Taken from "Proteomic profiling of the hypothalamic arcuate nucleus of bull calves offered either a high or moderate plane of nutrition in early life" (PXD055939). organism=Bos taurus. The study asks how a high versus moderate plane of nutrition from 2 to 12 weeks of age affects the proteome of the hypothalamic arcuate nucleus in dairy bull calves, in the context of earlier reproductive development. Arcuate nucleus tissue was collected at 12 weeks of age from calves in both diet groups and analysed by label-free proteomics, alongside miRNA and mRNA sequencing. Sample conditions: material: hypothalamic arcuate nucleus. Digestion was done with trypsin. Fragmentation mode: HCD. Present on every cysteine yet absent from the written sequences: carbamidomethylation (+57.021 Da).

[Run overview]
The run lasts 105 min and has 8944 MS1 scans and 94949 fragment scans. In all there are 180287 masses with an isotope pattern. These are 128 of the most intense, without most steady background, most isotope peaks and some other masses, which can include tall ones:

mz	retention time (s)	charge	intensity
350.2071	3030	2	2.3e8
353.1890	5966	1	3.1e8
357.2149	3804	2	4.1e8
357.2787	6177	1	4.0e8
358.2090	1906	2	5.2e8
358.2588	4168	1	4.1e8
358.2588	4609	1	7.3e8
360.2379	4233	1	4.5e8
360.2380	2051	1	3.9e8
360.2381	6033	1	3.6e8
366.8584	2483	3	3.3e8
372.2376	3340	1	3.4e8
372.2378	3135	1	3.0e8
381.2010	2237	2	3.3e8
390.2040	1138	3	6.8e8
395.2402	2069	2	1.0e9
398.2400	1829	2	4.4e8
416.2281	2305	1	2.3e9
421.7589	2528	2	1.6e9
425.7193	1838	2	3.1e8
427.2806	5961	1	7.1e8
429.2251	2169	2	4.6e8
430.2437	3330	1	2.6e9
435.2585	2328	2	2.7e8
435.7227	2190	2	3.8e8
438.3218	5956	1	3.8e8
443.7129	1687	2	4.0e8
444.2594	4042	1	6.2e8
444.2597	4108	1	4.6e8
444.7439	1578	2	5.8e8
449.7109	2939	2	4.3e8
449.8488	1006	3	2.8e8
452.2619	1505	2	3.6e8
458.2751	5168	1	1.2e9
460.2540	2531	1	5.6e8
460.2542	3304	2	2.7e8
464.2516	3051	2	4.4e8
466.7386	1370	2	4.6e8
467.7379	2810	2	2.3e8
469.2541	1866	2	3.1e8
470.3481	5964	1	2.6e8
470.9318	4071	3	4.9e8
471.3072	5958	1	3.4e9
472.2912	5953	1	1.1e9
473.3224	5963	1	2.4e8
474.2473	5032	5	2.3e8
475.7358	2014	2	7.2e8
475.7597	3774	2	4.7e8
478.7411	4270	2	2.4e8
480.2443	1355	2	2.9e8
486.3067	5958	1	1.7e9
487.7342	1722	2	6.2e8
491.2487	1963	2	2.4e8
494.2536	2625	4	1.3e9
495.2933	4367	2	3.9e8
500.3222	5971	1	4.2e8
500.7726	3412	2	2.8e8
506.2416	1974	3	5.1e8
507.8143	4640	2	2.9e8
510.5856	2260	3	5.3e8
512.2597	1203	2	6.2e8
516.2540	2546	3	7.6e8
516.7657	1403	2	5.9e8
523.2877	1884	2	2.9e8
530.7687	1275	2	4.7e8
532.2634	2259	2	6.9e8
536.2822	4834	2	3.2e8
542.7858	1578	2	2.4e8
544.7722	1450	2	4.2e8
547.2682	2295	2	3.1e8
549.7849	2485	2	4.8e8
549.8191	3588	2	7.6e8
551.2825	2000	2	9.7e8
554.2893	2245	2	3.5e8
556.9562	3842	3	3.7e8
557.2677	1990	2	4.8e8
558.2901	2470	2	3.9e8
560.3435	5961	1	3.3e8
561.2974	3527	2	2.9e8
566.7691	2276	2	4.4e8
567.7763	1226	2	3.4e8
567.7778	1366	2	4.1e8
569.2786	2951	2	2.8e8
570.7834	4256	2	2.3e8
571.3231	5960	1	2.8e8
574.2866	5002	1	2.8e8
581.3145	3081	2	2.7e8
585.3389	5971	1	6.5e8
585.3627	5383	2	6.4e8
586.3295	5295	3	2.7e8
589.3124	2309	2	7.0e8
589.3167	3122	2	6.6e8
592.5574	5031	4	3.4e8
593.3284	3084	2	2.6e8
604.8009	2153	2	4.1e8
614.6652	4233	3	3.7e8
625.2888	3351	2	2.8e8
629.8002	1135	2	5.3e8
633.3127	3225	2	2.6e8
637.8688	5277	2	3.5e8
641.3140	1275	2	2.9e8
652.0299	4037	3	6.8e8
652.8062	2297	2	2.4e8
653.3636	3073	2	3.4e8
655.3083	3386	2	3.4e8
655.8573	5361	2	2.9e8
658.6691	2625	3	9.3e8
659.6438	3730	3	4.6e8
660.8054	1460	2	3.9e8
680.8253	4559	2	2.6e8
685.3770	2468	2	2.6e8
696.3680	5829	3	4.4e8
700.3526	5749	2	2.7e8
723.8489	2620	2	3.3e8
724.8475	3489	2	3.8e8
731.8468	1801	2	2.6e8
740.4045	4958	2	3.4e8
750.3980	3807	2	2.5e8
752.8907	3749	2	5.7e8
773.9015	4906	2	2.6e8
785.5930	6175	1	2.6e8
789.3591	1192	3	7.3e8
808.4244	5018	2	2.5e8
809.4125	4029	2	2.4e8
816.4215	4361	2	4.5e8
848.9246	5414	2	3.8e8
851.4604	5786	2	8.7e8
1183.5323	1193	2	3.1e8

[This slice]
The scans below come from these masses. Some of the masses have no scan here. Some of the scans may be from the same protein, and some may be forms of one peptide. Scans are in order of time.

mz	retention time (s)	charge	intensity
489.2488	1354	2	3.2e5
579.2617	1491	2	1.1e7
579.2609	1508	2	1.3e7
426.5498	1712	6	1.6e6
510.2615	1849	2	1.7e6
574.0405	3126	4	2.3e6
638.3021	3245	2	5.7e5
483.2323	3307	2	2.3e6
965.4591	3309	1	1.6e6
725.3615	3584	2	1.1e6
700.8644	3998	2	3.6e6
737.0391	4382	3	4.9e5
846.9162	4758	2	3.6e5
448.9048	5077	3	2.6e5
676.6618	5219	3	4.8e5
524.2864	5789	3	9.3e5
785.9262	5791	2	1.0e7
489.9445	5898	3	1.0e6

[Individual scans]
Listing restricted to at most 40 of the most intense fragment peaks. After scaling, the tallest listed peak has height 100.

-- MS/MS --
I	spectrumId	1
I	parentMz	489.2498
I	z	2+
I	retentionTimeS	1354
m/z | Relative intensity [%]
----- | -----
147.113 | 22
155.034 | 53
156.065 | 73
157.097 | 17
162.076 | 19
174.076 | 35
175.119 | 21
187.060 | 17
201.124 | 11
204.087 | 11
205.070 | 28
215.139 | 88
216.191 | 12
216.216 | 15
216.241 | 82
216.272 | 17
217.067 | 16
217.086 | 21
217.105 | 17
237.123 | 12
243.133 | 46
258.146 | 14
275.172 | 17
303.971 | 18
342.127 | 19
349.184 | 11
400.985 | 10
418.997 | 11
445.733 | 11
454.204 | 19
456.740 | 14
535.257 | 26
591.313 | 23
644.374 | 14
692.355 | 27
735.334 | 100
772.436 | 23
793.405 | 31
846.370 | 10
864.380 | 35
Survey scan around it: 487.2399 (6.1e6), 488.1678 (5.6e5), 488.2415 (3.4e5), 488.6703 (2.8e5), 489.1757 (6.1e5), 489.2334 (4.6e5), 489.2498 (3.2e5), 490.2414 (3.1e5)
Rank 1: SPTTELSSR (confidence 0.90)
From: WAS/WASL interacting protein family member 3 (WIPF3, A0A3Q1MM77)
Identified fragments: 793.405 (y7), 692.355 (y6), 591.313 (y5), 175.119 (y1), 157.097 (a2), 258.146 (a3), 349.184 (y3), 445.733 (y8 2+)

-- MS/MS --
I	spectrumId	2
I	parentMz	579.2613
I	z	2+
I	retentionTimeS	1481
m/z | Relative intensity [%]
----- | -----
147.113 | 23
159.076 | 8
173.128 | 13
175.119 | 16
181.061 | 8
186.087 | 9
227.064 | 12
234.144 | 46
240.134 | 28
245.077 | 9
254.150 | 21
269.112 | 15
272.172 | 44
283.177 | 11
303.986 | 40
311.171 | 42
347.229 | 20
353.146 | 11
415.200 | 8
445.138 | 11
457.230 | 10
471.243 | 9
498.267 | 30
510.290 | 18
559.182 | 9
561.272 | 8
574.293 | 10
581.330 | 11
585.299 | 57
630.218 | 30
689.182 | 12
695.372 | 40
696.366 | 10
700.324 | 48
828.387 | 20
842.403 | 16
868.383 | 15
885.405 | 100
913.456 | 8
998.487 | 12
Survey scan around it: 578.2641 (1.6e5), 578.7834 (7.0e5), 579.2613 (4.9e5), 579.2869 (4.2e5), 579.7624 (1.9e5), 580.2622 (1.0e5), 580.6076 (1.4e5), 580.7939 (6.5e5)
Rank 1: EDAM(+15.99)NAYISK (confidence 0.99)
From: Acyl-CoA-binding domain-containing protein 7 (ACBD7, Q3SZF0)
Identified fragments: 234.144 (y2), 695.372 (y6), 630.218 (b6-H2O), 147.113 (y1), 347.229 (y3), 510.290 (y4), 842.403 (y7), 227.064 (b2-H2O), 445.138 (b4-H2O), 581.330 (y5), 457.230 (y8 2+), 559.182 (b5-H2O), 245.077 (b2)
Probable second peptide in the scan: ASLGQDSPEPR/2 at m/z 578.78, with 159.076 (b2), 175.119 (y1), 272.172 (y2), 498.267 (y4), 585.299 (y5), 700.324 (y6), 828.387 (y7), 885.405 (y8), 998.487 (y9)

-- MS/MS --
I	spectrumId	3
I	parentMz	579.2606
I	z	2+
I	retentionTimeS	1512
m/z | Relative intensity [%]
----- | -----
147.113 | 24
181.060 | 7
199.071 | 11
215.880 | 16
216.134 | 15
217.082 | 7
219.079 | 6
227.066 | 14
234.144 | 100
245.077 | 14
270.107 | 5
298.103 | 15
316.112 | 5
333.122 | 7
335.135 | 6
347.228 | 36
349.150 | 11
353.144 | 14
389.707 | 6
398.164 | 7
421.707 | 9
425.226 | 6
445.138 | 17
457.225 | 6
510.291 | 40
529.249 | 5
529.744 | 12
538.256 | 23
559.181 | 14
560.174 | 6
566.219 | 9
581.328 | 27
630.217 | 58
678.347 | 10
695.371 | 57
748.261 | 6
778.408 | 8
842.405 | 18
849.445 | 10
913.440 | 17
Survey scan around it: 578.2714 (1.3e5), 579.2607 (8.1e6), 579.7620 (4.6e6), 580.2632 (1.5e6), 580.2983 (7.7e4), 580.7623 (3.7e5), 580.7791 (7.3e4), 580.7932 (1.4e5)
The same precursor as scan 2. Shared peaks include that scan's y1, y2, y3, y4, y5, y6, y7 and y8 2+.
Rank 1: EDAM(+15.99)NAYISK (confidence 0.99)
From: Acyl-CoA-binding domain-containing protein 7 (ACBD7, Q3SZF0)
Identified fragments: 234.144 (y2), 630.217 (b6-H2O), 695.371 (y6), 510.291 (y4), 347.228 (y3), 581.328 (y5), 147.113 (y1), 842.405 (y7), 445.138 (b4-H2O), 913.440 (y8), 298.103 (b3-H2O), 216.134 (y2-H2O), 227.066 (b2-H2O), 559.181 (b5-H2O), 245.077 (b2), 349.150 (int NAY), 849.445 (y8-CH4SO), 678.347 (y6-NH3), 421.707 (y7 2+), 778.408 (y7-CH4SO), 333.122 (int AM(+15.99)N), 217.082 (a2), 219.079 (int AM(+15.99)), 389.707 (y7-CH4SO 2+), 457.225 (y8 2+), 425.226 (y8-CH4SO 2+), 316.112 (b3)

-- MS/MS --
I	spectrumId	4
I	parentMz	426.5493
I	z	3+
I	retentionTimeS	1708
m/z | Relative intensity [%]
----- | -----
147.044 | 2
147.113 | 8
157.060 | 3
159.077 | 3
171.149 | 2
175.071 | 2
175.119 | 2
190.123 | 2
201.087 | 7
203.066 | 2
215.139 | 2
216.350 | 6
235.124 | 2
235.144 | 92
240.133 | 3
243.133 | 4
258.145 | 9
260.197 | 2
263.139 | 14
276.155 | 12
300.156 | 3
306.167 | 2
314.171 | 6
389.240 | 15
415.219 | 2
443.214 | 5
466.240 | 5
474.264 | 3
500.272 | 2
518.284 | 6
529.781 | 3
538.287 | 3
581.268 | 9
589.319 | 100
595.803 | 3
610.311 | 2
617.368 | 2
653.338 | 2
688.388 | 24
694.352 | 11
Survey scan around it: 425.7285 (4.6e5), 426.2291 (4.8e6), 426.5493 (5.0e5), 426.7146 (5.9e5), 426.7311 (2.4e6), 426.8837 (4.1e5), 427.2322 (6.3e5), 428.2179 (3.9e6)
Rank 1: SDQSRLDSELK (confidence 0.85)
From: Keratin, type II cytoskeletal 1 (KRT1, P04264, Homo sapiens) (or a close relative), a common contaminant
Identified fragments: 389.240 (y3), 147.113 (y1), 538.287 (y9 2+), 474.264 (y8 2+), 529.781 (y9-NH3 2+), 595.803 (y10 2+), 260.197 (y2), 175.071 (a2), 203.066 (b2)

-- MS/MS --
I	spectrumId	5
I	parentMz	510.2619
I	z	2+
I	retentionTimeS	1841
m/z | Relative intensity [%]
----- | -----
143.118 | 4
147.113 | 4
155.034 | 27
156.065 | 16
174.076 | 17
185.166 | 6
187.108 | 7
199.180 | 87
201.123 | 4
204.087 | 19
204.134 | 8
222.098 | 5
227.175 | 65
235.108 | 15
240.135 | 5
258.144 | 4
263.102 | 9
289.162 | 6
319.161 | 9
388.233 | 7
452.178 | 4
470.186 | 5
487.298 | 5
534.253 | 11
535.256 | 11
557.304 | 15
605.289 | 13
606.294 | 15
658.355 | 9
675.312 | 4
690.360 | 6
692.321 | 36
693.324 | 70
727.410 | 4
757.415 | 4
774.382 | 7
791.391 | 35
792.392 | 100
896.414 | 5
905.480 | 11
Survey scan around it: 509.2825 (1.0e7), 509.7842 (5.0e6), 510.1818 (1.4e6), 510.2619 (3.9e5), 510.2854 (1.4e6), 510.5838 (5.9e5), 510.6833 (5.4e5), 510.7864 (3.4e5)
Rank 1: DFVTPGQQK (confidence 0.80)
From: Transmembrane protein 109 (TMEM109, Q29RH9), if the peptide is right
Identified fragments: 235.108 (a2), 557.304 (y5), 658.355 (y6), 263.102 (b2), 757.415 (y7), 147.113 (y1), 258.144 (y2-NH3)

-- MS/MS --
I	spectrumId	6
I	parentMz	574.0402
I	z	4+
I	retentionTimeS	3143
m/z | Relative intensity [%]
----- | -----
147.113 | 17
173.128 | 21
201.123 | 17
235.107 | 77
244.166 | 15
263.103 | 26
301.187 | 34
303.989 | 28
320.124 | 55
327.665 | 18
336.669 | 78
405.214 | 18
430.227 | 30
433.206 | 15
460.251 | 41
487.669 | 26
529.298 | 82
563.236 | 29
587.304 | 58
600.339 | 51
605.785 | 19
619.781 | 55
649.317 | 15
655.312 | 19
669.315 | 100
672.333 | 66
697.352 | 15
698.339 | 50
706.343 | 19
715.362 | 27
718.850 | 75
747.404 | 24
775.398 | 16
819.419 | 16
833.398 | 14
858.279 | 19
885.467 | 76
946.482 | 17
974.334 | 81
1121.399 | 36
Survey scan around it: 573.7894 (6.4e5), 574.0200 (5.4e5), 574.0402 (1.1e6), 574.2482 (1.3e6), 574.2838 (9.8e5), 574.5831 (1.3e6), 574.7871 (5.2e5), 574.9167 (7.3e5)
Rank 1: no confident match

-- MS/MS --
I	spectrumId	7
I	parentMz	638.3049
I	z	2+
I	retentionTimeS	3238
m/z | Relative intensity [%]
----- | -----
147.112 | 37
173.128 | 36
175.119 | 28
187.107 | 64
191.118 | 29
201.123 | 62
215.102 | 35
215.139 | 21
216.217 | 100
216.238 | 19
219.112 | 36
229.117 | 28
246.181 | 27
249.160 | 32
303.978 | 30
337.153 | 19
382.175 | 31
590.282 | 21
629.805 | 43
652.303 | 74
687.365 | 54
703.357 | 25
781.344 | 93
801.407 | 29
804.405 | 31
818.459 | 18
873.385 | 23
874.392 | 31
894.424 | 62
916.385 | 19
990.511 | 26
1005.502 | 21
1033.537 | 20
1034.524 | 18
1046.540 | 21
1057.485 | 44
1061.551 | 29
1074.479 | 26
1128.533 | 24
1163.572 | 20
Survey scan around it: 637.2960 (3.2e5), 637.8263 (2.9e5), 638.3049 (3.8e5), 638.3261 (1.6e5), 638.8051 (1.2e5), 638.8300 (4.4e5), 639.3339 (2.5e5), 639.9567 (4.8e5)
Rank 1: FAYLEGQEYR (confidence 0.99)
From: Non-lysosomal glucosylceramidase (GBA2, F1MND2)
Identified fragments: 781.344 (y6), 652.303 (y5), 894.424 (y7), 1057.485 (y8), 219.112 (b2), 382.175 (b3), 191.118 (a2), 175.119 (y1), 1128.533 (y9)

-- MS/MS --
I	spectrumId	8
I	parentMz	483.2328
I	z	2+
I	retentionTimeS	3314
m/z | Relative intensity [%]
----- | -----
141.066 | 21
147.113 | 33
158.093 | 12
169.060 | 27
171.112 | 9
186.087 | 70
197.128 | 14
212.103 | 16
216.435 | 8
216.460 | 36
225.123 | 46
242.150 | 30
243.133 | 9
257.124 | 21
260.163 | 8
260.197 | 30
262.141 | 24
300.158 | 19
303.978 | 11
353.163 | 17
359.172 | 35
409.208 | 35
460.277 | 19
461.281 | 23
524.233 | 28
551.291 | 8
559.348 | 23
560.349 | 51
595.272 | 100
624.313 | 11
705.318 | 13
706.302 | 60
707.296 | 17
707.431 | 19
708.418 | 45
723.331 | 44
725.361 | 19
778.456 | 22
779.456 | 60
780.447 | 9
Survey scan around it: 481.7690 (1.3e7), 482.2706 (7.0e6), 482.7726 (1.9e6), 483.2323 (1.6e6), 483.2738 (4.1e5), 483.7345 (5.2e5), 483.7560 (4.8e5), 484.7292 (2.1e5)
Rank 1: (+42.01)-SLQADFDK (confidence 0.99)
From: Acyl-CoA-binding domain-containing protein 7 (ACBD7, Q3SZF0)
Identified fragments: 595.272 (y5), 706.302 (y6-NH3), 225.123 (b2-H2O), 723.331 (y6), 409.208 (y3), 147.113 (y1), 524.233 (y4), 262.141 (y2), 353.163 (y6-H2O 2+), 705.318 (y6-H2O), 243.133 (b2)

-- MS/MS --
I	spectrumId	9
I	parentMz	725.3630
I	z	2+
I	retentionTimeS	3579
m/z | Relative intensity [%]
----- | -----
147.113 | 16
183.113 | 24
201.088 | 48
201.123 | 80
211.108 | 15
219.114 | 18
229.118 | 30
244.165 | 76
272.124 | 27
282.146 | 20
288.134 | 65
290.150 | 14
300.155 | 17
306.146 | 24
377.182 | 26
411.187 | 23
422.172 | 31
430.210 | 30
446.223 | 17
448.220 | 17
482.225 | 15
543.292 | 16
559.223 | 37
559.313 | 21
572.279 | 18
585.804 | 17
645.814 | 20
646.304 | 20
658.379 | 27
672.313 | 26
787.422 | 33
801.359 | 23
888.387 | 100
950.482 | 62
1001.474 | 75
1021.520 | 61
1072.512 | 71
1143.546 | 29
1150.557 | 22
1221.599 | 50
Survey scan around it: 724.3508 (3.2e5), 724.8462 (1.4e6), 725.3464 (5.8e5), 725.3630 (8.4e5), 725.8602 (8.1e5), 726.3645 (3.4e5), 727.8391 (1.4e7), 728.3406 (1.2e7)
Rank 1: EVAEAYEVLSDPK (confidence 0.99)
From: DnaJ homolog subfamily B member 4 (DNAJB4, Q2KIT4)
Identified fragments: 201.123 (a2), 244.165 (y2), 950.482 (y8), 1021.520 (y9), 1221.599 (y11), 201.088 (int AE), 787.422 (y7), 229.118 (b2), 272.124 (int AEA), 658.379 (y6), 411.187 (b4-H2O), 1150.557 (y10), 559.313 (y5), 282.146 (b3-H2O), 446.223 (y4), 300.155 (b3), 147.113 (y1), 482.225 (b5-H2O), 211.108 (b2-H2O)
Probable second peptide in the scan: GTFAALSELHCDK/2 at m/z 724.85, with 306.146 (b3), 377.182 (b4), 422.172 (y3), 448.220 (b5), 672.313 (y5), 801.359 (y6), 888.387 (y7), 1001.474 (y8), 1072.512 (y9), 1143.546 (y10)

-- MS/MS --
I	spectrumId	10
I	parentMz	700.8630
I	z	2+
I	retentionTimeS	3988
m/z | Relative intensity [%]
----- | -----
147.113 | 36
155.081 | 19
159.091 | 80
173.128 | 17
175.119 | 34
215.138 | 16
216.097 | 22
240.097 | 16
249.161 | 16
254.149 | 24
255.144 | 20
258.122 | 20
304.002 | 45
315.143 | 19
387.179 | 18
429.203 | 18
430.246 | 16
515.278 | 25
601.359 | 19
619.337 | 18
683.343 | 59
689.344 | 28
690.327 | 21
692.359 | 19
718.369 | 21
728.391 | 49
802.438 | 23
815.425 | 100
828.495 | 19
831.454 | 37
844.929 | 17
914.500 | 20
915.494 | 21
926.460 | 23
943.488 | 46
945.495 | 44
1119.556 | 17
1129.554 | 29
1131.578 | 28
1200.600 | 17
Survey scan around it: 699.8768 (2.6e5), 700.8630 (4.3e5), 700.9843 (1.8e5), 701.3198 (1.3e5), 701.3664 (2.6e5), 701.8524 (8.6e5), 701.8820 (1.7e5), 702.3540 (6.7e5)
Rank 1: ISAWQSPVLEDR (confidence 0.99)
From: Non-lysosomal glucosylceramidase (GBA2, F1MND2)
Identified fragments: 815.425 (y7), 159.091 (immonium W), 728.391 (y6), 943.488 (y8), 175.119 (y1), 1129.554 (y9), 254.149 (b3-H2O), 926.460 (y8-NH3), 173.128 (a2), 1200.600 (y10)
Probable second peptide in the scan: DGVWNLQNEVTK/2 at m/z 701.85, with 147.113 (y1), 718.369 (y6), 831.454 (y7), 945.495 (y8), 1131.578 (y9)

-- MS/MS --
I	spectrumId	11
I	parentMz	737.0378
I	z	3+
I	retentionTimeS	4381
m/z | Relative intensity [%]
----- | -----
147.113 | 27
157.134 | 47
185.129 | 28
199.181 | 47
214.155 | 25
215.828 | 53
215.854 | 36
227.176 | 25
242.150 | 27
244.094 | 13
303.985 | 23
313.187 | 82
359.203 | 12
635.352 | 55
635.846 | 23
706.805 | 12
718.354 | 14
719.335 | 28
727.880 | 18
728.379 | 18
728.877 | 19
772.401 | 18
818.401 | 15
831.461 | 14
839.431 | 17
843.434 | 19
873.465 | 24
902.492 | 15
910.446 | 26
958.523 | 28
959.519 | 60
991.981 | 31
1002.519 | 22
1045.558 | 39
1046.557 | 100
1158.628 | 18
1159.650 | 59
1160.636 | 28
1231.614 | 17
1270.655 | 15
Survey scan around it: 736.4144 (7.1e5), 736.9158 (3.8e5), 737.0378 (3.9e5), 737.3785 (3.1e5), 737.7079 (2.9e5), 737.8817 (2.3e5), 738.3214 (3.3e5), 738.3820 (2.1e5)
Rank 1: LLYGQDSAYQNIAHYRPIS (confidence 0.85)
From: EMD protein (EMD, Q3SX08)
Identified fragments: 635.352 (y5), 199.181 (a2), 991.981 (y17 2+), 910.446 (y16 2+), 227.176 (b2), 843.434 (y7), 772.401 (y6)

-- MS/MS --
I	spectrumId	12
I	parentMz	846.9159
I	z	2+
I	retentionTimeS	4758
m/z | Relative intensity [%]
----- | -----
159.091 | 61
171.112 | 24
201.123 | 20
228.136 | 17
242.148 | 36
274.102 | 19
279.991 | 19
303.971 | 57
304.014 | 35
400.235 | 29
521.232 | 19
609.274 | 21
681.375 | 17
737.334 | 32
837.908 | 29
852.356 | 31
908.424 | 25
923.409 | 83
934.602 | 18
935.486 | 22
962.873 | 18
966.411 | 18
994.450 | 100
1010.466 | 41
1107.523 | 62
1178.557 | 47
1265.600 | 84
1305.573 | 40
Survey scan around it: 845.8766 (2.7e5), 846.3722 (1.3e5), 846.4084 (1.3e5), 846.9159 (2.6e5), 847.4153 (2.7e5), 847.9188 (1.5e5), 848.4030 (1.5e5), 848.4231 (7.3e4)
Rank 1: VAAWSALAADQADFEK (confidence 0.99)
From: Epidermal growth factor receptor kinase substrate 8 (EPS8, A0A3Q1M2P8)
Identified fragments: 994.450 (y9), 1265.600 (y12), 923.409 (y8), 1107.523 (y10), 159.091 (immonium W), 1178.557 (y11), 242.148 (b3), 737.334 (y6), 837.908 (parent-H2O 2+), 171.112 (b2), 521.232 (y4-NH3), 681.375 (b7-H2O)

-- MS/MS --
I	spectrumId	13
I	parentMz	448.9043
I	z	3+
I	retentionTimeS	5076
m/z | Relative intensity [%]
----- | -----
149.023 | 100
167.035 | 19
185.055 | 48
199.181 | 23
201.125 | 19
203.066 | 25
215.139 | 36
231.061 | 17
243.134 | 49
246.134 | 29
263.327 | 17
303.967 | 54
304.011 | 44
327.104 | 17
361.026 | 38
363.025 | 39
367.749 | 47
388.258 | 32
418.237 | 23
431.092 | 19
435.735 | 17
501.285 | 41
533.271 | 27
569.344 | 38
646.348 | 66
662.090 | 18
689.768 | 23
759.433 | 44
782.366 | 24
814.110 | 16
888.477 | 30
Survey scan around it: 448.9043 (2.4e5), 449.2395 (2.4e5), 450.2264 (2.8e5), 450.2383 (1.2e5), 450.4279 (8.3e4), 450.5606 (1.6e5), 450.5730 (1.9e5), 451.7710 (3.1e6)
Rank 1: DDILEILDDRK (confidence 0.99)
From: Epidermal growth factor receptor kinase substrate 8 (EPS8, A0A3Q1M2P8)
Identified fragments: 646.348 (y5), 759.433 (y6), 501.285 (y8 2+), 888.477 (y7), 533.271 (y4), 203.066 (a2), 418.237 (y3), 231.061 (b2), 435.735 (y7-H2O 2+)

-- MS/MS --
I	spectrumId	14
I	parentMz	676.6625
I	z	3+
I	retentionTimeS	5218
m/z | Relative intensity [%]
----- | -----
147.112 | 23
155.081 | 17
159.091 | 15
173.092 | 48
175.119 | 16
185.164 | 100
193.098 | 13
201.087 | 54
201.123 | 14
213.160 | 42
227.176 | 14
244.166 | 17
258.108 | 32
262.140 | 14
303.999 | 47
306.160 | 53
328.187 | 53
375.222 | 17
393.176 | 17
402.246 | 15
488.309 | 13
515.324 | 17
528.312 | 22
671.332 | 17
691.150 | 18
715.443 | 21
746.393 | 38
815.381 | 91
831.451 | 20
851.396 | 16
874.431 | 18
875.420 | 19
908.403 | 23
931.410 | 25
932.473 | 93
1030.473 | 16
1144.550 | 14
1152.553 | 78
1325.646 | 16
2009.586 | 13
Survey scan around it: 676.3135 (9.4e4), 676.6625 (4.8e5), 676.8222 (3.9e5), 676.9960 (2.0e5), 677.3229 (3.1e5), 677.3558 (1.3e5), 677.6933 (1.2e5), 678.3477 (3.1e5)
Rank 1: VLDAPGGGSMLVMEHLDMR (confidence 0.90)
From: protein-ribulosamine 3-kinase (FN3KRP, Q0P592)
Identified fragments: 185.164 (a2), 815.381 (y15 2+), 306.160 (y2), 328.187 (b3), 213.160 (b2), 931.410 (y7), 671.332 (y5), 1030.473 (y8), 175.119 (y1)

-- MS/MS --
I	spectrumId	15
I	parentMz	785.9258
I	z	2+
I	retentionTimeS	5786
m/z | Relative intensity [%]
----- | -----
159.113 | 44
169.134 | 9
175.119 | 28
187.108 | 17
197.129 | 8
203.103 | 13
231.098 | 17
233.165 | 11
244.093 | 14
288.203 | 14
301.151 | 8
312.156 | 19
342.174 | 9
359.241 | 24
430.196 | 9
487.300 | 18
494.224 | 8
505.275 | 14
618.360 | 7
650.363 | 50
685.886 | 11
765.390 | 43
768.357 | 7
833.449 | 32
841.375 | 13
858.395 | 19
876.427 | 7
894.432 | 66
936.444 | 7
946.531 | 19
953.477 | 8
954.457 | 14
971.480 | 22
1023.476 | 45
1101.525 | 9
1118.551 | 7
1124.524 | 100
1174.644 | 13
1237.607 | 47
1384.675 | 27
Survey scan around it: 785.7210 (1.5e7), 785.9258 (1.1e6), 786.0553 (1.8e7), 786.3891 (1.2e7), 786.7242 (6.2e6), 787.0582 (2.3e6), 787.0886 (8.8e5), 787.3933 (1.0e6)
Rank 1: EAPVDLLSQIGSSVR (confidence 0.99)
From: Transmembrane protein 109 (TMEM109, Q29RH9)
Identified fragments: 833.449 (y8), 175.119 (y1), 946.531 (y9), 505.275 (y5), 1174.644 (y11), 685.886 (y13 2+), 494.224 (b5-H2O), 618.360 (y6)
Probable second peptide in the scan: SVNESLNNLFITEEDYQALR/3 at m/z 785.72, with 187.108 (b2), 288.203 (y2), 301.151 (b3), 359.241 (y3), 430.196 (b4), 487.300 (y4), 650.363 (y5), 765.390 (y6), 858.395 (b8), 894.432 (y7), 971.480 (b9), 1023.476 (y8), 1118.551 (b10), 1124.524 (y9), 1237.607 (y10), 1384.675 (y11)

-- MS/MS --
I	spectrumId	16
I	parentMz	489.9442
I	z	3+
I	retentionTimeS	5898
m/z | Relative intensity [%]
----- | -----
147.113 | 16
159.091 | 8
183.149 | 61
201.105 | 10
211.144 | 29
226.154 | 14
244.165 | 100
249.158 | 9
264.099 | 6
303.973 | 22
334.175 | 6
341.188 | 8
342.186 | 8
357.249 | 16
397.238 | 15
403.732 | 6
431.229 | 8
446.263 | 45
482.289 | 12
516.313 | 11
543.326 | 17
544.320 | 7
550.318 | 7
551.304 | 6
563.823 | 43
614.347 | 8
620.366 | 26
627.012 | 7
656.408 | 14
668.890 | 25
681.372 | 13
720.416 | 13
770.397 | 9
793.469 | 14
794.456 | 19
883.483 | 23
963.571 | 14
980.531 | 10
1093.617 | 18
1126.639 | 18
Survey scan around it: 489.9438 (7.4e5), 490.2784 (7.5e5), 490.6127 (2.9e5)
Rank 1: MPLYGLHLWLPK (confidence 0.99)
From: NADH-ubiquinone oxidoreductase chain 4 (MT-ND4, P03910)
Identified fragments: 244.165 (y2), 183.149 (int PL-CO), 446.263 (y11 3+), 563.823 (y9 2+), 211.144 (int PL), 620.366 (y10 2+), 668.890 (y11 2+), 1126.639 (y9), 543.326 (y4), 357.249 (y3), 147.113 (y1), 397.238 (y6 2+), 656.408 (y5), 226.154 (y2-H2O), 963.571 (y8), 793.469 (y6), 681.372 (int PLYGLH), 482.289 (y8 2+), 201.105 (a2), 159.091 (immonium W), 431.229 (int PLYG), 342.186 (b3), 334.175 (int LYG)

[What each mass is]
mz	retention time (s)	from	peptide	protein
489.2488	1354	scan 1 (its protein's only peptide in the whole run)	SPTTELSSR	WIPF3 (rests on one peptide)
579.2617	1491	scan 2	EDAM(+15.99)NAYISK	ACBD7
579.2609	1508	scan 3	EDAM(+15.99)NAYISK	ACBD7
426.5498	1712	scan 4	SDQSRLDSELK	KRT1 of Homo sapiens (or a close relative), a contaminant
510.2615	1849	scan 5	DFVTPGQQK (uncertain)	TMEM109, if the peptide is right
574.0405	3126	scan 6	unassigned	-
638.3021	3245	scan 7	FAYLEGQEYR	GBA2
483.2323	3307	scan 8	(+42.01)-SLQADFDK	ACBD7
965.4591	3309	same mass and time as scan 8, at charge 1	(+42.01)-SLQADFDK	ACBD7
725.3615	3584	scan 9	EVAEAYEVLSDPK	DNAJB4
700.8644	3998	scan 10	ISAWQSPVLEDR	GBA2
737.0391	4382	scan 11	LLYGQDSAYQNIAHYRPIS	EMD
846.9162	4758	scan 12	VAAWSALAADQADFEK	EPS8
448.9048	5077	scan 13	DDILEILDDRK	EPS8
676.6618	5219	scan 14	VLDAPGGGSMLVMEHLDMR	FN3KRP
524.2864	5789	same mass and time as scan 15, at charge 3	EAPVDLLSQIGSSVR	TMEM109
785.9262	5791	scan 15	EAPVDLLSQIGSSVR	TMEM109
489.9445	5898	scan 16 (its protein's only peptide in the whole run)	MPLYGLHLWLPK	MT-ND4 (rests on one peptide)

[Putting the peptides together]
- Scans 2, 3 and 8: 2 peptides of Acyl-CoA-binding domain-containing protein 7 (ACBD7, Q3SZF0). These scans cover residues 2-9 and 69-78 of its 88 residues.
- Scans 7 and 10: 2 peptides of Non-lysosomal glucosylceramidase (GBA2, F1MND2). These scans cover residues 457-468 and 521-530 of its 926 residues.
- Scans 12 and 13: 2 peptides of Epidermal growth factor receptor kinase substrate 8 (EPS8, A0A3Q1M2P8). These scans cover residues 275-290 and 594-604 of its 862 residues.